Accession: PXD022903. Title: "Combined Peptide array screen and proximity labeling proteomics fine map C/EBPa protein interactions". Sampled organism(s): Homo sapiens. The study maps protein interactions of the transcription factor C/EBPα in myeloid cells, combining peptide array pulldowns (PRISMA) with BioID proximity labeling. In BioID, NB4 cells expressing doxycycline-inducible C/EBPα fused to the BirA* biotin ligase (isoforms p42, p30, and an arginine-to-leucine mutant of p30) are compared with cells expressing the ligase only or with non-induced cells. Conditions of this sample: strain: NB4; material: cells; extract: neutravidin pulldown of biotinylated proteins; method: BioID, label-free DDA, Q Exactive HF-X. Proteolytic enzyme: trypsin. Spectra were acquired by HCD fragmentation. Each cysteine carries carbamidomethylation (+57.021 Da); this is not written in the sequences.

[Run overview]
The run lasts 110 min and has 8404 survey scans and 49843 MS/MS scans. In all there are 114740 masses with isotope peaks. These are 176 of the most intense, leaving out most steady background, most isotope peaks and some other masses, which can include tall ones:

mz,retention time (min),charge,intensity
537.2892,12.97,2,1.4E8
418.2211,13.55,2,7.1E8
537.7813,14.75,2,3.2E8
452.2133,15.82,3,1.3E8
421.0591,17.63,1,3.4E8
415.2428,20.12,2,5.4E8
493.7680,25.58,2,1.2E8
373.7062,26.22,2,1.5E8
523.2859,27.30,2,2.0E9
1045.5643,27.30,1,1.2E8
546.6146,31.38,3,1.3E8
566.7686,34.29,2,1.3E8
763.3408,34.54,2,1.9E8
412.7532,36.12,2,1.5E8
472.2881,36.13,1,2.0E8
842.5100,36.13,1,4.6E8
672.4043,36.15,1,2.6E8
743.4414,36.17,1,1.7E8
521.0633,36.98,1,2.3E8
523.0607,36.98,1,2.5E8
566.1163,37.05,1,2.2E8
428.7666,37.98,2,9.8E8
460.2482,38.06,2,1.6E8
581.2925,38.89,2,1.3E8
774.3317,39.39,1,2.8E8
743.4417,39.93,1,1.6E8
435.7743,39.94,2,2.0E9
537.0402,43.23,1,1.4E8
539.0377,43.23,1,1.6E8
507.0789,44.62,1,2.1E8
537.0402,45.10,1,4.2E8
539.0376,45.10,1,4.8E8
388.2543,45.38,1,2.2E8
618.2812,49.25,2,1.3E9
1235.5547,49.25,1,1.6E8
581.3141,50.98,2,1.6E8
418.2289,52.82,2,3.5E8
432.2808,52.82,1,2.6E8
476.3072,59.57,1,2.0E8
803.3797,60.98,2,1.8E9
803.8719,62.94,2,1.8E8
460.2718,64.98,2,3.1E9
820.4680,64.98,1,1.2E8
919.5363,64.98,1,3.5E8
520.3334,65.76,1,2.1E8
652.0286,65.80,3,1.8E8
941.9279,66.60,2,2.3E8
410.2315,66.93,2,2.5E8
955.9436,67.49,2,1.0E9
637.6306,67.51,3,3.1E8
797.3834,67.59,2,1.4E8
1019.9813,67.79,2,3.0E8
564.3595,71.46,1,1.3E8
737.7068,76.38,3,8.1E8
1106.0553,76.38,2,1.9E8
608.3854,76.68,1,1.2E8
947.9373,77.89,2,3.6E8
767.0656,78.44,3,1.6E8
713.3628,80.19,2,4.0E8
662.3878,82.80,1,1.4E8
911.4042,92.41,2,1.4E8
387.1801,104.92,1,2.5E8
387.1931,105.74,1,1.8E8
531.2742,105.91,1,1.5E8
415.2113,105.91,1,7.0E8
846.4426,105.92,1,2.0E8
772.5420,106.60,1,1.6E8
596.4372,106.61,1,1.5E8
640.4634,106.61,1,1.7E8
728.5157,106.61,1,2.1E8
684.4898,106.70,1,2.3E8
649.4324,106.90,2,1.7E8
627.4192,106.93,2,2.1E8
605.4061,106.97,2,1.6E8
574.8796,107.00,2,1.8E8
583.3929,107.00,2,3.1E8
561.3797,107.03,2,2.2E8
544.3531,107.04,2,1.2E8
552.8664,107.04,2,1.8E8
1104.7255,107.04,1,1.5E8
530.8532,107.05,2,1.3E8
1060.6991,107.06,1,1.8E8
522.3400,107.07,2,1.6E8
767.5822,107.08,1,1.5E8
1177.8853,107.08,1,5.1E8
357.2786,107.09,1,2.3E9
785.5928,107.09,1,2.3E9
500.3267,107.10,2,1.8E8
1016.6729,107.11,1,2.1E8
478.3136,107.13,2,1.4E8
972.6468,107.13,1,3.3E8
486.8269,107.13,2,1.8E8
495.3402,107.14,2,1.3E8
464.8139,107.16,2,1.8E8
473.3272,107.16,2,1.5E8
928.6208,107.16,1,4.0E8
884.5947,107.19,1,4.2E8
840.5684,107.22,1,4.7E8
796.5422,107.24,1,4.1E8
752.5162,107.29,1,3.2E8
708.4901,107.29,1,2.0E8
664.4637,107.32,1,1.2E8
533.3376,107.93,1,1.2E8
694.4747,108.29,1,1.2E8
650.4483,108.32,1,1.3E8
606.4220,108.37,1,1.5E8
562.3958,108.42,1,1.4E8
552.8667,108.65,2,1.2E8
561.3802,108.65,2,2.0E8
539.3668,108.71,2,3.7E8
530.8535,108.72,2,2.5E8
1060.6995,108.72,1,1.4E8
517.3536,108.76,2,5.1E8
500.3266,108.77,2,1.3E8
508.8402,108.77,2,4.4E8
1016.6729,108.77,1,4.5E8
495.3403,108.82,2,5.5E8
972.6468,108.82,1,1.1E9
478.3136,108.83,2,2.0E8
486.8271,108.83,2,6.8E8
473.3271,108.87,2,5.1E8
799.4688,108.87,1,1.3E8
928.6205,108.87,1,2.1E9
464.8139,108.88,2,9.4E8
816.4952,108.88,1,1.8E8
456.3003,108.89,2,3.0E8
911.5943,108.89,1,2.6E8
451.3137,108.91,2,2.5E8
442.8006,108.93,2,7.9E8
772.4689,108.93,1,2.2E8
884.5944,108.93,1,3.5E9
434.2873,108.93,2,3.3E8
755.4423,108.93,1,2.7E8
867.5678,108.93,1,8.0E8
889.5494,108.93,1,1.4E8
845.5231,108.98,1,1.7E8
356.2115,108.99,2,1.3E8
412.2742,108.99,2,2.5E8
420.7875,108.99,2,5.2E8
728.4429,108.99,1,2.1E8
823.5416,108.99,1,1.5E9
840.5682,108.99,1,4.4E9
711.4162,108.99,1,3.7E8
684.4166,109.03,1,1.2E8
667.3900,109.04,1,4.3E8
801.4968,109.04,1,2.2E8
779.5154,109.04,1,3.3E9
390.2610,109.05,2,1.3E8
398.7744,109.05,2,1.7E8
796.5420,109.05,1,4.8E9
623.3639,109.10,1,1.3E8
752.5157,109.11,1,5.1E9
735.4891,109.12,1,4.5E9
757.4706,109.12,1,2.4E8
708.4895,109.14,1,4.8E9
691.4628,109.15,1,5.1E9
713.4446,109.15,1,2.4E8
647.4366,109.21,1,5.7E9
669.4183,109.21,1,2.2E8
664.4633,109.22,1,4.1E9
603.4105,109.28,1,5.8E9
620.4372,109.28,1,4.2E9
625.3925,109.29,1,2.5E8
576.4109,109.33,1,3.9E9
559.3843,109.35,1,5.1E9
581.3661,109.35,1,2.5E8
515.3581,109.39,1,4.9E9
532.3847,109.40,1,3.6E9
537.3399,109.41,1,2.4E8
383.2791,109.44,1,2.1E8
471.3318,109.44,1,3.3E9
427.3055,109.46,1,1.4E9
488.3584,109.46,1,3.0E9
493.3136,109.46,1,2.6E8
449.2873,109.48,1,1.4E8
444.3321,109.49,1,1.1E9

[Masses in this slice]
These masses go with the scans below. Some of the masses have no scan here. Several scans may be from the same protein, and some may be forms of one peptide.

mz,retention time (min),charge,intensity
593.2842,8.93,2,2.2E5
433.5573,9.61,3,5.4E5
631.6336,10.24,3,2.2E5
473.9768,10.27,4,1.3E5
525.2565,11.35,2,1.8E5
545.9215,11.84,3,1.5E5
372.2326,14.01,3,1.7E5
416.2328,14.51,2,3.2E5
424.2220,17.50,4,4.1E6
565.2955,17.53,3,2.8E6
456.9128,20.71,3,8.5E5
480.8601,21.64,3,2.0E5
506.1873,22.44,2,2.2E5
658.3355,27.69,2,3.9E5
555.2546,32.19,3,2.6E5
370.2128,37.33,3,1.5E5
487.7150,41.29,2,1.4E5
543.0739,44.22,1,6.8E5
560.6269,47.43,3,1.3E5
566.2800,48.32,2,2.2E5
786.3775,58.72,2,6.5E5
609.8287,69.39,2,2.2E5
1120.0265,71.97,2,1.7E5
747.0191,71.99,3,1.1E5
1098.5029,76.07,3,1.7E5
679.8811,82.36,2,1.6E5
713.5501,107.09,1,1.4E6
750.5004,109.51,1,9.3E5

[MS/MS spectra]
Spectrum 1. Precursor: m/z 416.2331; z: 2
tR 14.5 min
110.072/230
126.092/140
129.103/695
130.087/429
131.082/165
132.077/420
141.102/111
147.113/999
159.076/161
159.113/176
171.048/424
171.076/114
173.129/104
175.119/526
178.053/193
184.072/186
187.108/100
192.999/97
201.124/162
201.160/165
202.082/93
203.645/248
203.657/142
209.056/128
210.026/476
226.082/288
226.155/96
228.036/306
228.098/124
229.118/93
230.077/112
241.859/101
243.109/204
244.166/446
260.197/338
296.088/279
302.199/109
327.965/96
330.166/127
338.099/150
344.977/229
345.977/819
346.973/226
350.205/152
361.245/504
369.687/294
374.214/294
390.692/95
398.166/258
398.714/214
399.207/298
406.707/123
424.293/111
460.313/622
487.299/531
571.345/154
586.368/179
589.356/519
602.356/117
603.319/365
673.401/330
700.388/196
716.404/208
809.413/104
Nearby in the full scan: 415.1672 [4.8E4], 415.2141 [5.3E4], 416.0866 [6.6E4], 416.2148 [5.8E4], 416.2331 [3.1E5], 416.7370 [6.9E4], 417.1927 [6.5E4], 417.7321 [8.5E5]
ID: NQEVTIK
P(correct): 0.99
Other candidates: none close
Source protein: Homeobox protein cut-like 1 (CUX1, P39880)
Peak annotations: 129.103 = y1-H2O, 130.087 = y1-NH3, 147.113 = y1, 226.082 = b2-NH3, 243.109 = b2, 260.197 = y2, 330.166 = int. EVT, 350.205 = y6-H2O 2+, 361.245 = y3, 460.313 = y4, 571.345 = y5-H2O, 589.356 = y5, 700.388 = y6-NH3

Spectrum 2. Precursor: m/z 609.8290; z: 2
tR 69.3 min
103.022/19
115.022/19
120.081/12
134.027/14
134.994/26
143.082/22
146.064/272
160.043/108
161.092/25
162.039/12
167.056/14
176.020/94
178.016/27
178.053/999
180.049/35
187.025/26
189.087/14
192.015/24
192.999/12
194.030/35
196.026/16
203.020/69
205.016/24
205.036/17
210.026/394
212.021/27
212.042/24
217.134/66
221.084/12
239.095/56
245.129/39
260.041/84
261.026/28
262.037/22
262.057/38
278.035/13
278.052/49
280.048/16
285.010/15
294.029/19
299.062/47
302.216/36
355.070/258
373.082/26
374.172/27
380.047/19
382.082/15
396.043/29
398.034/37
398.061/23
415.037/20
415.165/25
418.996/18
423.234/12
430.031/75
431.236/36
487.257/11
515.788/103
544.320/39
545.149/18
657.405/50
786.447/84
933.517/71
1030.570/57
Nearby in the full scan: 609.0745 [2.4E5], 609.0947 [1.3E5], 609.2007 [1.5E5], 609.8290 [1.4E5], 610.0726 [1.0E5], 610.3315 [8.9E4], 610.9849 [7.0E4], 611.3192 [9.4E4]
ID: STPFELIQQR
P(correct): 0.90
Other candidates: none close
Source protein: Tyrosine-protein phosphatase non-receptor type 22 (PTPN22, Q9Y2R2)
Peak annotations: 120.081 = immonium F, 161.092 = a2, 189.087 = b2, 431.236 = y3, 515.788 = y8 2+, 544.320 = y4, 657.405 = y5, 786.447 = y6, 933.517 = y7, 1030.570 = y8

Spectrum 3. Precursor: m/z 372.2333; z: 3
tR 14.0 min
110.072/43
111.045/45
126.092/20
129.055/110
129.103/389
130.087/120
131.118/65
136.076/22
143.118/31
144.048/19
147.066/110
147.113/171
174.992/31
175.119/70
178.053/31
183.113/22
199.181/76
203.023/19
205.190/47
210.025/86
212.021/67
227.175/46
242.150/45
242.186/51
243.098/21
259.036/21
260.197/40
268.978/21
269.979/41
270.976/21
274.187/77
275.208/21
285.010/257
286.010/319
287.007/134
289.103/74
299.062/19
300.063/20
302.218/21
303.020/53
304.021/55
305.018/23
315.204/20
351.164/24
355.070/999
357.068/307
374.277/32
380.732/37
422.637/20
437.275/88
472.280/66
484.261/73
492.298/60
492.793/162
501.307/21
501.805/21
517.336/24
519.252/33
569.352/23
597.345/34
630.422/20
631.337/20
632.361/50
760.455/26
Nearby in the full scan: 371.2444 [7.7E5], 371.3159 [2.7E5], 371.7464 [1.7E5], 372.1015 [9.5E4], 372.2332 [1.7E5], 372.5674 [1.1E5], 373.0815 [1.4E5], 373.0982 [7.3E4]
ID: LQLKEEVKK
P(correct): 0.99
Other candidates: none close
Source protein: Zinc finger protein 318 (ZNF318, Q5VUA4)
Peak annotations: 129.103 = y1-H2O, 130.087 = y1-NH3, 147.113 = y1, 242.150 = b2, 275.208 = y2, 374.277 = y3, 380.732 = y6 2+, 437.275 = y7 2+, 492.298 = y8-H2O 2+, 492.793 = y8-NH3 2+, 501.307 = y8 2+, 501.805 = y8 2+ 13C, 632.361 = y5, 760.455 = y6

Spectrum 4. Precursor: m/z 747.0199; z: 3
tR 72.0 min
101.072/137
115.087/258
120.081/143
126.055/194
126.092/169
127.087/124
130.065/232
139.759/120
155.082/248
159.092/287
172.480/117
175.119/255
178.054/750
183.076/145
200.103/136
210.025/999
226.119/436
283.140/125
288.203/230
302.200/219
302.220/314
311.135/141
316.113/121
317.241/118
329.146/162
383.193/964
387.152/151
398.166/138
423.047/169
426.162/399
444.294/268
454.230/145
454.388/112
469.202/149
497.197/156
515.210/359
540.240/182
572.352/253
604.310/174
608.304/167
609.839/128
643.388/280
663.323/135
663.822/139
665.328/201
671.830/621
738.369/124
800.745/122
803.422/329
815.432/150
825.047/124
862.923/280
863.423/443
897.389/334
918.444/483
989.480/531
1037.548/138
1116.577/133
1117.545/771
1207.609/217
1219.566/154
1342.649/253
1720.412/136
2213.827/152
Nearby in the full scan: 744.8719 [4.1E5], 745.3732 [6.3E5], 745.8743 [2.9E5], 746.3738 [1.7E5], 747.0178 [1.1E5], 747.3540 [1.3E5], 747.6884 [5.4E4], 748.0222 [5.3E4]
ID: EAQDAPGLDPQGAADCAQGVLR
P(correct): 0.99
Other candidates: none close
Source protein: Homeobox protein cut-like 1 (CUX1, P39880)
Peak annotations: 101.072 = immonium Q, 175.119 = y1, 183.076 = b2-H2O, 200.103 = int. GAA, 226.119 = int. APG, 283.140 = int. PQG, 288.203 = y2, 311.135 = b3-H2O, 329.146 = b3, 383.193 = int. PGLD, 398.166 = int. DPQG, 426.162 = b4-H2O, 444.294 = y4, 454.230 = int. LDPQ, 497.197 = b5-H2O, 515.210 = b5, 540.240 = int. PQGAAD, 572.352 = y5, 608.304 = int. PGLDPQ, 643.388 = y6, 663.323 = y13-NH3 2+, 663.822 = y13-NH3 2+ 13C, 671.830 = y13 2+, 803.422 = y7, 862.923 = y17 2+, 863.423 = y17 2+ 13C, 897.389 = b9, 918.444 = y8, 989.480 = y9, 1117.545 = y11, 1342.649 = y13

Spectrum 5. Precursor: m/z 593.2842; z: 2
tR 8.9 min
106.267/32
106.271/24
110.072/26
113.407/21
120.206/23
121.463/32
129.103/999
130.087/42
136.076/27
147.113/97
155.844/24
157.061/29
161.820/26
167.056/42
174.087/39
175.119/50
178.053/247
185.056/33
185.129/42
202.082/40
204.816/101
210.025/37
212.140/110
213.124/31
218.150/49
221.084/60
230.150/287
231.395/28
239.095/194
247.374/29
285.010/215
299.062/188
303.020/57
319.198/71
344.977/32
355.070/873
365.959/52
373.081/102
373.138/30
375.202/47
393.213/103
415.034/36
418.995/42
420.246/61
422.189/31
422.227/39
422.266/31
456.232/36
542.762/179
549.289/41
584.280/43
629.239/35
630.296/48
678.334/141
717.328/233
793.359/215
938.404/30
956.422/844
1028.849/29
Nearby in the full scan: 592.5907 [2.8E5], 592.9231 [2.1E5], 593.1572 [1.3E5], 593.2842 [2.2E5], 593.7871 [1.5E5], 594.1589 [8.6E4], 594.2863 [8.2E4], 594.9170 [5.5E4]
ID: TKYDEETTAK
P(correct): 0.99
Other candidates: none close
Source protein: Homeobox protein cut-like 1 (CUX1, P39880)
Peak annotations: 129.103 = y1-H2O, 130.087 = y1-NH3, 136.076 = immonium Y, 147.113 = y1, 212.140 = b2-H2O, 213.124 = b2-NH3, 218.150 = y2, 230.150 = b2, 319.198 = y3, 375.202 = b3-H2O, 393.213 = b3, 420.246 = y4, 542.762 = y9 2+, 549.289 = y5, 584.280 = precursor-H2O 2+, 678.334 = y6, 793.359 = y7, 938.404 = y8-H2O, 956.422 = y8

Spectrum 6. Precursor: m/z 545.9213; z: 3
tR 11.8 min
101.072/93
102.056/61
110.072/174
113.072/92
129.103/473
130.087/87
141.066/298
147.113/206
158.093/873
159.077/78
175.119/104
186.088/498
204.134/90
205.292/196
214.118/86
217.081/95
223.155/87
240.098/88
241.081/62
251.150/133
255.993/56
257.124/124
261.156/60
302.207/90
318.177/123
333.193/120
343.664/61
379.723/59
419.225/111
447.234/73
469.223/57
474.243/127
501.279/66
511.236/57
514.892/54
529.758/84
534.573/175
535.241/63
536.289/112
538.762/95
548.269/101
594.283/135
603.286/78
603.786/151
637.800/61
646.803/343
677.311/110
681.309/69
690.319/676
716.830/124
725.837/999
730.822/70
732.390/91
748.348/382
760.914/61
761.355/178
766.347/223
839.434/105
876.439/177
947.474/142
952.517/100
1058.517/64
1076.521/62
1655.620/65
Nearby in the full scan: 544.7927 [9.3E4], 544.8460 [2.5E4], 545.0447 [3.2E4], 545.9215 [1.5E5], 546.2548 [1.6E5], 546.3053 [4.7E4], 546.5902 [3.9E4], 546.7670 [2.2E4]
ID: NAASSEEAKAEETGGGK
P(correct): 0.99
Other candidates: none close
Source protein: Homeobox protein cut-like 1 (CUX1, P39880)
Peak annotations: 102.056 = immonium E, 129.103 = y1-H2O, 130.087 = y1-NH3, 141.066 = int. AS-H2O, 147.113 = y1, 158.093 = a2, 159.077 = int. AS, 186.088 = b2, 204.134 = y2, 217.081 = int. SE, 240.098 = b3-NH3, 257.124 = b3, 261.156 = y3, 318.177 = y4, 419.225 = y5, 474.243 = y10 2+, 529.758 = y11-H2O 2+, 538.762 = y11 2+, 548.269 = y6, 594.283 = y12-H2O 2+, 603.286 = y12 2+, 637.800 = y13-H2O 2+, 646.803 = y13 2+, 677.311 = y7, 681.309 = y14-H2O 2+, 690.319 = y14 2+, 716.830 = y15-H2O 2+, 725.837 = y15 2+, 748.348 = y8, 761.355 = y16 2+, 876.439 = y9, 947.474 = y10, 1058.517 = y11-H2O, 1076.521 = y11

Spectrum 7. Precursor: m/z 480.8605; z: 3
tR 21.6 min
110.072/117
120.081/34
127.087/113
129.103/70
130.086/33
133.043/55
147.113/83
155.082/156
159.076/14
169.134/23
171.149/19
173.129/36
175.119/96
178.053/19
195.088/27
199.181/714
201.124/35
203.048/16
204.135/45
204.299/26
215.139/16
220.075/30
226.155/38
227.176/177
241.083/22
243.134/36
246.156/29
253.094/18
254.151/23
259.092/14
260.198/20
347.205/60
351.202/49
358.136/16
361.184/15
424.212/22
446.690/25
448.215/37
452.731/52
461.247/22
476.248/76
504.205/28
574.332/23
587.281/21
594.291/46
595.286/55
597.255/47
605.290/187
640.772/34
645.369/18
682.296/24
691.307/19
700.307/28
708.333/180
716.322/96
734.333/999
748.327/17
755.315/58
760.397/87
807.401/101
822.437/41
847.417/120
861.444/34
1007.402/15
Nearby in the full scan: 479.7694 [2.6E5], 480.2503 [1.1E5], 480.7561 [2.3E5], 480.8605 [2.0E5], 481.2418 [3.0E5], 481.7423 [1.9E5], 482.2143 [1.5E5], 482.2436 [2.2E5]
ID: CSSVDHCFSADR
P(correct): 0.90
Other candidates: none close
Source protein: Zinc finger protein 318 (ZNF318, Q5VUA4)
Peak annotations: 110.072 = immonium H, 120.081 = immonium F, 133.043 = a1, 175.119 = y1, 220.075 = a2, 361.184 = y3, 446.690 = y7 2+, 448.215 = y4, 504.205 = y8 2+, 595.286 = y5, 597.255 = y10 2+, 640.772 = y11 2+, 755.315 = y6, 1007.402 = y8
Apparently also in the isolation window: GPVNNEFGK, 2+, precursor 481.24. Ions: 147.113 = y1, 155.082 = b2, 204.135 = y2, 254.151 = b3, 351.202 = y3, 594.291 = y5, 708.333 = y6, 807.401 = y7

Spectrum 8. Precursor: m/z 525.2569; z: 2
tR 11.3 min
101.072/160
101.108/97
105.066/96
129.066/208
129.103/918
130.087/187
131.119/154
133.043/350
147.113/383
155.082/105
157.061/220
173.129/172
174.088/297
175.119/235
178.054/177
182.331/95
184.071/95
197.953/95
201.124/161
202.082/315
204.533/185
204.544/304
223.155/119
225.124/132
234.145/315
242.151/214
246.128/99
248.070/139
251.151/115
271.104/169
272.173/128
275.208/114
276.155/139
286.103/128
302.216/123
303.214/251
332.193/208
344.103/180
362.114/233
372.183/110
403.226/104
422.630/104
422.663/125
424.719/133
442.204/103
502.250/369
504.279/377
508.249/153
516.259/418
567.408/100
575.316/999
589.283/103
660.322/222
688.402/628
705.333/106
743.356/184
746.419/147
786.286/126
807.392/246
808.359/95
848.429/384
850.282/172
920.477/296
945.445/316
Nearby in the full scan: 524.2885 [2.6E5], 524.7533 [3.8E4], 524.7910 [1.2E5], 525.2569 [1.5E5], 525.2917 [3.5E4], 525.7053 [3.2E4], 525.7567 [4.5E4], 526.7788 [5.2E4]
ID: NSCLATANAK
P(correct): 0.99
Other candidates: none close
Source protein: Zinc finger protein 318 (ZNF318, Q5VUA4)
Peak annotations: 101.108 = immonium K, 129.103 = y1-H2O, 130.087 = y1-NH3, 133.043 = immonium C(cam), 147.113 = y1, 174.088 = a2, 184.071 = b2-H2O, 201.124 = y2-NH3, 202.082 = b2, 332.193 = y3, 344.103 = b3-H2O, 362.114 = b3, 403.226 = y4, 424.719 = y8 2+, 504.279 = y5, 575.316 = y6, 688.402 = y7, 848.429 = y8

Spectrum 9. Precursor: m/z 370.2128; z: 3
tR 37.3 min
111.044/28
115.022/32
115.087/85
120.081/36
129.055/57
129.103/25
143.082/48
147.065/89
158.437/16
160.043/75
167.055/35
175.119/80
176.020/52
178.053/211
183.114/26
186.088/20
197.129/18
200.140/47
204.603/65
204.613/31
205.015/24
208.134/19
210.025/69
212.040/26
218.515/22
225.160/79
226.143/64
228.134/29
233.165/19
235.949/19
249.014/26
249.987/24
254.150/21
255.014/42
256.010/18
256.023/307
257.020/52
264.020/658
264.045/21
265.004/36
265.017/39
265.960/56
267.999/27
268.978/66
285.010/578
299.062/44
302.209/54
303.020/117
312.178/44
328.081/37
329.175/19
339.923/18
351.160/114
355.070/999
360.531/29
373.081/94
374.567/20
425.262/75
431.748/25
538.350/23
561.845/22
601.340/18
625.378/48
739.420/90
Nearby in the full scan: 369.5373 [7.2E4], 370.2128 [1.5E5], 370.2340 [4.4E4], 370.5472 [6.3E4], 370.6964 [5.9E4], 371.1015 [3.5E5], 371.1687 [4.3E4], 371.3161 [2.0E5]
ID: AANLNSIIHR
P(correct): 0.90
Other candidates: none close
Source protein: Homeobox protein cut-like 1 (CUX1, P39880)
Peak annotations: 115.087 = a2, 143.082 = b2, 175.119 = y1, 312.178 = y2, 425.262 = y3, 538.350 = y4, 625.378 = y5, 739.420 = y6

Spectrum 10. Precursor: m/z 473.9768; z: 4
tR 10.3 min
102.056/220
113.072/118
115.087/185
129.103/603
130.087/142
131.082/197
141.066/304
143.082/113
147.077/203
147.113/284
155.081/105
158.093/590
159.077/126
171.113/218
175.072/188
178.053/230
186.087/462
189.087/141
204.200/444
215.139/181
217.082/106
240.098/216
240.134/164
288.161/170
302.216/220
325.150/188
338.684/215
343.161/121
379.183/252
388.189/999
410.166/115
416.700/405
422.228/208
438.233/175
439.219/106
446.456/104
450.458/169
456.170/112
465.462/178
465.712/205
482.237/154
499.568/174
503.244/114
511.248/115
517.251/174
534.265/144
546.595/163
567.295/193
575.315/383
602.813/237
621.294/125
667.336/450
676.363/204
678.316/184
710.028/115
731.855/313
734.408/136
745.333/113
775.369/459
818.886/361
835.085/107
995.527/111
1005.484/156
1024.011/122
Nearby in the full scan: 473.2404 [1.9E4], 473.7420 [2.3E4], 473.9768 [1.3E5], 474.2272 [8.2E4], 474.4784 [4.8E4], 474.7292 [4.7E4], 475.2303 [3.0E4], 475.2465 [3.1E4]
Compared with scan 6, the neutral mass is about 257.14 Da heavier. The peaks in common include that scan's b2 and y1. Shifted by that mass, divided by the ion's charge: that scan's y4 to 575.315 (y6 here), y5 to 676.363 (y7 here), y8 to 1005.484 (y10 here), y10 2+ to 602.813 (y12 2+ here), y11 2+ to 667.336 (y13 2+ here).
ID: NAASSEEAKAEETGGGKEK
P(correct): 0.99
Other candidates: none close
Source protein: Homeobox protein cut-like 1 (CUX1, P39880)
Peak annotations: 102.056 = immonium E, 129.103 = y1-H2O, 130.087 = y1-NH3, 147.113 = y1, 158.093 = a2, 186.087 = b2, 240.098 = b3-NH3, 288.161 = y6 2+, 338.684 = y7 2+, 503.244 = y10 2+, 517.251 = y15 3+, 567.295 = y11 2+, 575.315 = y6, 602.813 = y12 2+, 667.336 = y13 2+, 676.363 = y7, 731.855 = y14 2+, 745.333 = b16 2+, 775.369 = y15 2+, 818.886 = y16 2+, 1005.484 = y10

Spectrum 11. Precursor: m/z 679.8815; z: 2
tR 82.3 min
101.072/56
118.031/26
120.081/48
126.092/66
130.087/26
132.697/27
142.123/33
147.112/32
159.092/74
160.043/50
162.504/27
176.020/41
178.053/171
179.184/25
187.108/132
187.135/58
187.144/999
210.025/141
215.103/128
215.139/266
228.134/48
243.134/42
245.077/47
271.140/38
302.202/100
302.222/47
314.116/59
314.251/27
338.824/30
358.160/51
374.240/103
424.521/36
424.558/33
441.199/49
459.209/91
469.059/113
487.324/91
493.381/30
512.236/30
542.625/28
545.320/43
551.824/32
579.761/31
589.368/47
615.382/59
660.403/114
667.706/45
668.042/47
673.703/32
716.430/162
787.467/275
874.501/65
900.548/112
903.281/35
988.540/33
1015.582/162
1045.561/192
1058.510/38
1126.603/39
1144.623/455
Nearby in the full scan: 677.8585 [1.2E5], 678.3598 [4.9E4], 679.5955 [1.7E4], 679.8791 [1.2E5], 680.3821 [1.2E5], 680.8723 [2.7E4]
ID: TIEDLATQLNLK
P(correct): 0.99
Other candidates: none close
Source protein: Homeobox protein cut-like 1 (CUX1, P39880)
Peak annotations: 101.072 = immonium Q, 130.087 = y1-NH3, 147.112 = y1, 187.144 = a2, 215.139 = b2, 228.134 = int. LN, 243.134 = int. IE, 245.077 = int. ED, 358.160 = int. IED, 374.240 = y3, 441.199 = b4-H2O, 459.209 = b4, 487.324 = y4, 615.382 = y5, 716.430 = y6, 787.467 = y7, 900.548 = y8, 1015.582 = y9, 1126.603 = y10-H2O, 1144.623 = y10

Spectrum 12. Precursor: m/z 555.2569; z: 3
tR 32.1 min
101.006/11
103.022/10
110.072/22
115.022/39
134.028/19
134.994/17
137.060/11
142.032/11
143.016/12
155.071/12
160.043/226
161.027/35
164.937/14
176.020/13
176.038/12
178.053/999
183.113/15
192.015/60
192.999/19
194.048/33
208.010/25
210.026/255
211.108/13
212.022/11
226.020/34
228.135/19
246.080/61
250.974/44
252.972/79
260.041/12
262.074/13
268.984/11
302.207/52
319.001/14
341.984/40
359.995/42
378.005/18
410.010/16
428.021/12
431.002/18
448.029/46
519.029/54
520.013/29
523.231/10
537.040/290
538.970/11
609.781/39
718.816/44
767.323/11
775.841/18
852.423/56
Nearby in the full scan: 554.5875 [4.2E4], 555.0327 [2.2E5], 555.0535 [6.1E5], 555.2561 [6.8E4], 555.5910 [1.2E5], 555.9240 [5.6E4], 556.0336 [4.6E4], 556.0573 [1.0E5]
ID: INSMGGDHPSFTSGTR
P(correct): 0.90
Other candidates: none close
Source protein: Zinc finger protein 318 (ZNF318, Q5VUA4)
Peak annotations: 110.072 = immonium H, 211.108 = b2-NH3, 228.135 = b2, 609.781 = y12 2+, 718.816 = y14 2+, 767.323 = y15-NH3 2+, 775.841 = y15 2+, 852.423 = y8

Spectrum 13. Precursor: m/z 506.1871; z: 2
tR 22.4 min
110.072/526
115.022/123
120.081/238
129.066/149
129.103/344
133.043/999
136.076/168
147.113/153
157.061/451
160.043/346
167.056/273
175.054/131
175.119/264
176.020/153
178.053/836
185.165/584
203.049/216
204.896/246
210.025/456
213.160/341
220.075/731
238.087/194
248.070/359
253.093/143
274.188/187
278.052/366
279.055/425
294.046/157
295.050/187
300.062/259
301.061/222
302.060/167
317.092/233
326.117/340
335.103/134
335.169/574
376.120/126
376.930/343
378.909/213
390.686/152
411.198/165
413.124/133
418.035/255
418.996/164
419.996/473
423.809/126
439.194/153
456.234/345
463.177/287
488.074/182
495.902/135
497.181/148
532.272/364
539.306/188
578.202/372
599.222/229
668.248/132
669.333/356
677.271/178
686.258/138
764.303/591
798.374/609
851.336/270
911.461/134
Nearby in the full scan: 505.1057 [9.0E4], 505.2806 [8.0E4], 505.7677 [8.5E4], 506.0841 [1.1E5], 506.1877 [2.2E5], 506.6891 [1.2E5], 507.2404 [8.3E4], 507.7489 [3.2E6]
ID: CSSVDHCF
P(correct): 0.99
Other candidates: none close
Source protein: Zinc finger protein 318 (ZNF318, Q5VUA4)
Peak annotations: 110.072 = immonium H, 120.081 = immonium F, 133.043 = a1, 220.075 = a2, 248.070 = b2, 317.092 = b3-H2O, 326.117 = y2, 335.103 = b3, 413.124 = int. DHC, 439.194 = int. SVDH, 463.177 = y3, 497.181 = precursor-H2O 2+, 578.202 = y4, 668.248 = b6-H2O, 677.271 = y5, 686.258 = b6, 764.303 = y6, 851.336 = y7

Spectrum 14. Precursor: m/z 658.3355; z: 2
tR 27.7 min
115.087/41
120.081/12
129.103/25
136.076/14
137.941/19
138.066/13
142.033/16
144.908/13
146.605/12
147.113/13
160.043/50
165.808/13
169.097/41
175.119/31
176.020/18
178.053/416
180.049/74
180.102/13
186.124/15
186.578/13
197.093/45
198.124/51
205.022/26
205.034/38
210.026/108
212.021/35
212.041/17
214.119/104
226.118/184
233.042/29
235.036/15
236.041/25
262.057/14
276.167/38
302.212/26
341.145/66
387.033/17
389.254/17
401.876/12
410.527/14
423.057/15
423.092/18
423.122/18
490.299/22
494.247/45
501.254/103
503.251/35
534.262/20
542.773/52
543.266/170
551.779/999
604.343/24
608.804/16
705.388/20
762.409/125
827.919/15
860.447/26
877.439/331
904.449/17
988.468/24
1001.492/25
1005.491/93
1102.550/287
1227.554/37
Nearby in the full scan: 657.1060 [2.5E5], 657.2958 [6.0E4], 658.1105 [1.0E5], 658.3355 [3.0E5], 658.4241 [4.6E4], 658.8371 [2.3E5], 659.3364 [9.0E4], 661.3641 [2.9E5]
ID: VNPQDGTNTLTR
P(correct): 0.99
Other candidates: none close
Source protein: Histone-lysine N-methyltransferase EHMT1 (EHMT1, Q9H9B1)
Peak annotations: 175.119 = y1, 186.124 = a2, 197.093 = b2-NH3, 198.124 = int. PQ-CO, 214.119 = b2, 226.118 = int. PQ, 276.167 = y2, 341.145 = int. PQD, 389.254 = y3, 490.299 = y4, 494.247 = y9-H2O 2+, 503.251 = y9 2+, 542.773 = y10-H2O 2+, 543.266 = y10-NH3 2+, 551.779 = y10 2+, 604.343 = y5, 608.804 = y11 2+, 705.388 = y6, 762.409 = y7, 877.439 = y8, 988.468 = y9-NH3, 1005.491 = y9, 1102.550 = y10

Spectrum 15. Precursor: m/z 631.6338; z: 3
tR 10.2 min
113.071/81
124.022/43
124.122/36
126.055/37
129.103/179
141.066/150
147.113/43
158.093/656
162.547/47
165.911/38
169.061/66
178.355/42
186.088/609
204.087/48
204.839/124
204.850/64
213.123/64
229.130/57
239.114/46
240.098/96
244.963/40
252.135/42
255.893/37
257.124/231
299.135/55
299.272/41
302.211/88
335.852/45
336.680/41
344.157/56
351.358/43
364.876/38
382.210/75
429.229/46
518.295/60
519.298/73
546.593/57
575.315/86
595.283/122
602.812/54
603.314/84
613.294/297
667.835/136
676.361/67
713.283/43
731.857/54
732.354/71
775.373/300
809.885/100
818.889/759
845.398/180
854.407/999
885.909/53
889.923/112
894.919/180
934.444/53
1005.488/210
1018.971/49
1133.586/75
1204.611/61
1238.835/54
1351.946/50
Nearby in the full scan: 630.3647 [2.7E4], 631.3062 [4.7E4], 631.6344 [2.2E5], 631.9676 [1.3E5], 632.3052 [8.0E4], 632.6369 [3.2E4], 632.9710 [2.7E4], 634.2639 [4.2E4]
The same neutral mass as scan 10, at another charge and at about the same time. Recurring here: that scan's y1, y6, y7, y10, y12 2+, y14 2+, y15 2+ and y16 2+.
ID: NAASSEEAKAEETGGGKEK
P(correct): 0.99
Other candidates: none close
Source protein: Homeobox protein cut-like 1 (CUX1, P39880)
Peak annotations: 129.103 = y1-H2O, 147.113 = y1, 158.093 = a2, 169.061 = b2-NH3, 186.088 = b2, 229.130 = a3, 239.114 = b3-H2O, 240.098 = b3-NH3, 257.124 = b3, 344.157 = b4, 518.295 = y5, 575.315 = y6, 602.812 = y12 2+, 676.361 = y7, 731.857 = y14 2+, 732.354 = y14 2+ 13C, 775.373 = y15 2+, 809.885 = y16-H2O 2+, 818.889 = y16 2+, 845.398 = y17-H2O 2+, 854.407 = y17 2+, 889.923 = y18 2+, 934.444 = y9, 1005.488 = y10, 1133.586 = y11, 1204.611 = y12

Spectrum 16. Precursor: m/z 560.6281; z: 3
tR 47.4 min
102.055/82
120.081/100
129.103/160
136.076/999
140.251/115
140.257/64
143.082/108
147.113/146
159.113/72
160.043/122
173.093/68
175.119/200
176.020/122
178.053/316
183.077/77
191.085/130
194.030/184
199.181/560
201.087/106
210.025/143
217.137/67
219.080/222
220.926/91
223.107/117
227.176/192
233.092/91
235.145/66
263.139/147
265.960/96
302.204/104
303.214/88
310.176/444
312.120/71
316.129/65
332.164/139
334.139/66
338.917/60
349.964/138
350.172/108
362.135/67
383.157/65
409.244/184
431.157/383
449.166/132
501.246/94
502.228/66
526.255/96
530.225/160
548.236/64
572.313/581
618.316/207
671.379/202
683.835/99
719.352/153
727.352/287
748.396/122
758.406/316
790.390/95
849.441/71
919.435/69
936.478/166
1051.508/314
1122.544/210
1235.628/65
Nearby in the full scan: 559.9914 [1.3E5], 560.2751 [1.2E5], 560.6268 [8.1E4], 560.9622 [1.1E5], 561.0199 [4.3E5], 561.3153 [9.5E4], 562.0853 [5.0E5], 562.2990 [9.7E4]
ID: ILSMLADSTSTQEKR
P(correct): 0.99
Other candidates: none close
Source protein: Zinc finger protein 318 (ZNF318, Q5VUA4)
Peak annotations: 102.055 = immonium E, 175.119 = y1, 199.181 = a2, 227.176 = b2, 303.214 = y2, 332.164 = int. LSM, 526.255 = y9 2+, 618.316 = y11 2+, 683.835 = y12 2+, 727.352 = y13 2+, 748.396 = y6, 849.441 = y7, 936.478 = y8, 1051.508 = y9, 1122.544 = y10, 1235.628 = y11

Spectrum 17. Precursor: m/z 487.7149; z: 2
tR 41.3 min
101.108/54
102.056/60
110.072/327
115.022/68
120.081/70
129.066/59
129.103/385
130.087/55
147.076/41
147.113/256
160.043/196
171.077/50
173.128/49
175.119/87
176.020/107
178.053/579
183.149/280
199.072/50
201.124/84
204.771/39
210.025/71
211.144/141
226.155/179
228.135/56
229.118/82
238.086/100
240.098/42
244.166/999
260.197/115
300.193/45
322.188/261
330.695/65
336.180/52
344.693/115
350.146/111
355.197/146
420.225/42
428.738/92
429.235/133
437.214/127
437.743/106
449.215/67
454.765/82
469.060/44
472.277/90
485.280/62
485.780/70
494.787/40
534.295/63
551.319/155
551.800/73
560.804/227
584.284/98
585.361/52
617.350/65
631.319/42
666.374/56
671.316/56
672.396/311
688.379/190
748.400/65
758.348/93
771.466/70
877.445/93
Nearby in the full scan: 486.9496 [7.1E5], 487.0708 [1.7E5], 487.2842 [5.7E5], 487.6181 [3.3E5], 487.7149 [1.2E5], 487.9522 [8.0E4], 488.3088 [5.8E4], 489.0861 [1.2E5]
ID: ESSSFDFR
P(correct): 0.90
Other candidates: none close
Source protein: Tyrosine-protein phosphatase non-receptor type 22 (PTPN22, Q9Y2R2)
Peak annotations: 102.056 = a1, 120.081 = immonium F, 175.119 = y1, 199.072 = b2-H2O, 322.188 = y2, 437.214 = y3, 584.284 = y4, 671.316 = y5, 758.348 = y6
Apparently also in the isolation window: KPLPDHVSIVEPK, 3+, precursor 486.95. Ions: 147.113 = y1, 226.155 = b2, 244.166 = y2, 472.277 = y4, 551.319 = b5, 585.361 = y5, 672.396 = y6, 688.379 = b6, 771.466 = y7

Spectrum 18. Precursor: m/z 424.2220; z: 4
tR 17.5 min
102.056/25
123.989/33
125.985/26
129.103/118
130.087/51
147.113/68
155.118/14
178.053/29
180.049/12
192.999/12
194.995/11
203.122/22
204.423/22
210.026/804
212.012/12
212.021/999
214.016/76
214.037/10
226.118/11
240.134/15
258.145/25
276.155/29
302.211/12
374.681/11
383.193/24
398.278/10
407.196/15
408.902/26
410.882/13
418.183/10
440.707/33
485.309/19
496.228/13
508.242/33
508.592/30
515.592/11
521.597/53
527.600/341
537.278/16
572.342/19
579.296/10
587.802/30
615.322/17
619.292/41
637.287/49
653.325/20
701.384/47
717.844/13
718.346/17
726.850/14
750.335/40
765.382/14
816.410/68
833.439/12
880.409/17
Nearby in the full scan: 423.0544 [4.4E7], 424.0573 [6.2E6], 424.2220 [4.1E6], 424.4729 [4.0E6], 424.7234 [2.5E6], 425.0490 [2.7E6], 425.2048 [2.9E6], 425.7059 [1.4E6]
ID: LGGK[+42.0470]LSSEDKETMEK
P(correct): 0.85
Other candidates: none close
Source protein: Endoplasmic reticulum chaperone BiP (HSPA5, P11021)
Peak annotations: 102.056 = immonium E, 129.103 = y1-H2O, 130.087 = y1-NH3, 147.113 = y1, 258.145 = y2-H2O, 276.155 = y2, 374.681 = y6-NH3 2+, 383.193 = y6 2+, 398.278 = b4, 407.196 = y3, 440.707 = y7 2+, 496.228 = y8-H2O 2+, 508.242 = y4, 508.592 = y13 3+, 527.600 = y14 3+, 637.287 = y5, 765.382 = y6, 880.409 = y7

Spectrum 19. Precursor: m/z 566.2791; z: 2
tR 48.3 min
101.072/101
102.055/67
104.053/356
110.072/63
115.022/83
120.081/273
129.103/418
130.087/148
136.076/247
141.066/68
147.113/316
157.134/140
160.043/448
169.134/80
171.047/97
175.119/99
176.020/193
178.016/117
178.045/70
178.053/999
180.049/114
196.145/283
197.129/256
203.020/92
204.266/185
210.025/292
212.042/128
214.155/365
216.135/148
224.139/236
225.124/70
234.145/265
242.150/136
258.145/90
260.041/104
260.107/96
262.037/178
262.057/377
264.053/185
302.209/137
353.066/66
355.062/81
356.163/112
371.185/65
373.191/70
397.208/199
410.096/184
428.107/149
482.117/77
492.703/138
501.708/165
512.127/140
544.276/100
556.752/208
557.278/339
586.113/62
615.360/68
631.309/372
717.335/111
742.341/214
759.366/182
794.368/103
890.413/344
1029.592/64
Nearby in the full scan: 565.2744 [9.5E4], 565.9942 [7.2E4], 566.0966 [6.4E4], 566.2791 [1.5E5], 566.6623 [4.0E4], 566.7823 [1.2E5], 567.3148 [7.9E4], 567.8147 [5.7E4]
ID: QLMQSFYSK
P(correct): 0.99
Other candidates: none close
Source protein: Homeobox protein cut-like 1 (CUX1, P39880)
Peak annotations: 101.072 = a1, 104.053 = immonium M, 120.081 = immonium F, 129.103 = y1-H2O, 130.087 = y1-NH3, 136.076 = immonium Y, 147.113 = y1, 214.155 = a2, 216.135 = y2-H2O, 224.139 = b2-H2O, 225.124 = b2-NH3, 234.145 = y2, 242.150 = b2, 260.107 = int. MQ, 356.163 = b3-NH3, 371.185 = y6-H2O 2+, 373.191 = b3, 397.208 = y3, 544.276 = y4, 557.278 = precursor-H2O 2+, 631.309 = y5, 717.335 = b6-H2O, 742.341 = y6-NH3, 759.366 = y6, 890.413 = y7

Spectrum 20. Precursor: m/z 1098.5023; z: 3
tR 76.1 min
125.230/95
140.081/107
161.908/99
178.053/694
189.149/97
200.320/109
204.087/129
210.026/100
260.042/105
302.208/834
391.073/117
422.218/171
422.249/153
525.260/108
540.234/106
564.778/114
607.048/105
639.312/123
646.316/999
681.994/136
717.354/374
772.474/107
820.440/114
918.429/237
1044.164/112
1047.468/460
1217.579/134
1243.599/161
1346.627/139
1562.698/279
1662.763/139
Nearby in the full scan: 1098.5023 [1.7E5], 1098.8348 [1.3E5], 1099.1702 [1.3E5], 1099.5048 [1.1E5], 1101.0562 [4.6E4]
ID: SAMCLTGSPQEQGVSVVSEEGLENSAPESASR
P(correct): 0.90
Other candidates: none close
Source protein: Zinc finger protein 318 (ZNF318, Q5VUA4)
Peak annotations: 639.312 = int. PQEQGV, 646.316 = y6, 717.354 = y7, 918.429 = y9, 1047.468 = y10, 1217.579 = y12, 1243.599 = y24 2+, 1346.627 = y13, 1562.698 = y15

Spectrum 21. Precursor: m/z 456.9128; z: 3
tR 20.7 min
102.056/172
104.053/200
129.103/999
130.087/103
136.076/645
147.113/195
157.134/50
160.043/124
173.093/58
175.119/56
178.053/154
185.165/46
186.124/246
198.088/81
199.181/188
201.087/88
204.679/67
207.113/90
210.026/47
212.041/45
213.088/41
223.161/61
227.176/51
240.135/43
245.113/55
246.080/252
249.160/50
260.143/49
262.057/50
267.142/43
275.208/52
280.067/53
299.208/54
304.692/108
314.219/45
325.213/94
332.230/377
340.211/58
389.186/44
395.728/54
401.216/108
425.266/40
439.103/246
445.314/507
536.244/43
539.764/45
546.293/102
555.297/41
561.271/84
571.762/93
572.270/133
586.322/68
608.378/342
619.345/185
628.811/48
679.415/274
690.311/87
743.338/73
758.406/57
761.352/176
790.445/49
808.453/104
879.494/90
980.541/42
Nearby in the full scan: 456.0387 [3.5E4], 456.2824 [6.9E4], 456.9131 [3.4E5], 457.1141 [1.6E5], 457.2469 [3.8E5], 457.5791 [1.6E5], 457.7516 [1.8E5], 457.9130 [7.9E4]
ID: MKETAEAYLGKK
P(correct): 0.99
Other candidates: none close
Source protein: Endoplasmic reticulum chaperone BiP (HSPA5, P11021)
Peak annotations: 102.056 = immonium E, 104.053 = immonium M, 129.103 = y1-H2O, 130.087 = y1-NH3, 136.076 = immonium Y, 147.113 = y1, 173.093 = int. TA, 186.124 = int. GK, 201.087 = int. AE, 223.161 = y4 2+, 260.143 = b2, 275.208 = y2, 299.208 = int. LGK, 304.692 = y5 2+, 314.219 = y3-H2O, 332.230 = y3, 340.211 = y6 2+, 389.186 = b3, 395.728 = y7-H2O 2+, 445.314 = y4, 546.293 = y10-H2O 2+, 555.297 = y10 2+, 561.271 = b5, 608.378 = y5, 619.345 = y11 2+, 679.415 = y6, 690.311 = b6, 743.338 = b7-H2O, 761.352 = b7, 790.445 = y7-H2O, 808.453 = y7, 879.494 = y8, 980.541 = y9

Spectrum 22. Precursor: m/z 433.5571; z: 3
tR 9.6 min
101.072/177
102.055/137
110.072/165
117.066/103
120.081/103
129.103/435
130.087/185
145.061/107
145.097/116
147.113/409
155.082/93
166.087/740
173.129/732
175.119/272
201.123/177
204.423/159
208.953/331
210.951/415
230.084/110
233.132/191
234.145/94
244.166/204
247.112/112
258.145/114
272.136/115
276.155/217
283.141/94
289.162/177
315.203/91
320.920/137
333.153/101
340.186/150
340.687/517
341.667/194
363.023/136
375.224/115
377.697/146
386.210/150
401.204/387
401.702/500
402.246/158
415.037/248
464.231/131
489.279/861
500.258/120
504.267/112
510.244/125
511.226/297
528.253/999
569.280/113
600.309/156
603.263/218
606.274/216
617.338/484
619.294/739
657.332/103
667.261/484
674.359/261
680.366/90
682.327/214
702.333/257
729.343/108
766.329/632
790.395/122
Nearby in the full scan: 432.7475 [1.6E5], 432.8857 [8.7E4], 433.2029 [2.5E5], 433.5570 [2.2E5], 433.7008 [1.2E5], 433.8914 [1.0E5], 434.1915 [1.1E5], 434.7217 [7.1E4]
ID: QRENPGQSLNR
P(correct): 0.99
Other candidates: none close
Source protein: Homeobox protein cut-like 1 (CUX1, P39880)
Peak annotations: 101.072 = a1, 102.055 = immonium E, 175.119 = y1, 272.136 = y2-NH3, 283.141 = int. PGQ, 289.162 = y2, 333.153 = b6-NH3 2+, 341.667 = b6 2+, 377.697 = y7-NH3 2+, 386.210 = y7 2+, 402.246 = y3, 489.279 = y4, 500.258 = a4, 510.244 = b4-H2O, 511.226 = b4-NH3, 528.253 = b4, 600.309 = y5-NH3, 617.338 = y5, 657.332 = y6-NH3, 674.359 = y6, 682.327 = b6
Apparently also in the isolation window: VM[+15.9949]DEVEK, 2+, precursor 433.20. Ions: 147.113 = y1, 247.112 = b2, 276.155 = y2, 375.224 = y3, 504.267 = y4, 619.294 = y5, 766.329 = y6

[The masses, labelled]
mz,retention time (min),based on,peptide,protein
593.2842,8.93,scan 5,TKYDEETTAK,CUX1
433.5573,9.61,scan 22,QRENPGQSLNR,CUX1
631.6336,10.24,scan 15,NAASSEEAKAEETGGGKEK,CUX1
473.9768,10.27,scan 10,NAASSEEAKAEETGGGKEK,CUX1
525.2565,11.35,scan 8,NSCLATANAK,ZNF318
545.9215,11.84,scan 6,NAASSEEAKAEETGGGK,CUX1
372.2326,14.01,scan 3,LQLKEEVKK,ZNF318
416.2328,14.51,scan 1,NQEVTIK,CUX1
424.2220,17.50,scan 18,LGGK[+42.0470]LSSEDKETMEK,HSPA5
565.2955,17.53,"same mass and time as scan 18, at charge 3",LGGK[+42.0470]LSSEDKETMEK,HSPA5
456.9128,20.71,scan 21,MKETAEAYLGKK,HSPA5
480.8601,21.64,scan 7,CSSVDHCFSADR,ZNF318
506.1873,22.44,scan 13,CSSVDHCF,ZNF318
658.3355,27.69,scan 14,VNPQDGTNTLTR,EHMT1
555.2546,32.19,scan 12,INSMGGDHPSFTSGTR,ZNF318
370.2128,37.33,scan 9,AANLNSIIHR,CUX1
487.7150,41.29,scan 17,ESSSFDFR,PTPN22
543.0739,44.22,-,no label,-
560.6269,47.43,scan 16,ILSMLADSTSTQEKR,ZNF318
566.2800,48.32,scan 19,QLMQSFYSK,CUX1
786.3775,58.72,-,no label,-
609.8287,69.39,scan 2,STPFELIQQR,PTPN22
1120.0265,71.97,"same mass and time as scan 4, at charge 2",EAQDAPGLDPQGAADCAQGVLR,CUX1
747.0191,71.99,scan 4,EAQDAPGLDPQGAADCAQGVLR,CUX1
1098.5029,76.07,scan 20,SAMCLTGSPQEQGVSVVSEEGLENSAPESASR,ZNF318
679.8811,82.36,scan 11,TIEDLATQLNLK,CUX1
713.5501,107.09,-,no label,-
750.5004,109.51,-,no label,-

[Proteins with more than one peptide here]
- Scans 1, 4, 5, 6, 9, 10, 11, 15, 19 and 22: 9 peptides of Homeobox protein cut-like 1 (CUX1, P39880). These scans cover residues 134-140, 216-225, 487-495, 630-640, 787-808, 834-852, 1273-1284 and 1481-1490 of its 1505 residues.
- Scans 2 and 17: 2 peptides of Tyrosine-protein phosphatase non-receptor type 22 (PTPN22, Q9Y2R2). These scans cover residues 350-357 and 449-458 of its 807 residues.
- Scans 3, 7, 8, 12, 13, 16 and 20: 7 peptides of Zinc finger protein 318 (ZNF318, Q5VUA4). These scans cover residues 282-297, 510-524, 657-668, 1257-1265, 1557-1566 and 1900-1931 of its 2279 residues.
- Scans 18 and 21: 2 peptides of Endoplasmic reticulum chaperone BiP (HSPA5, P11021). These scans cover residues 153-164 and 582-596 of its 654 residues.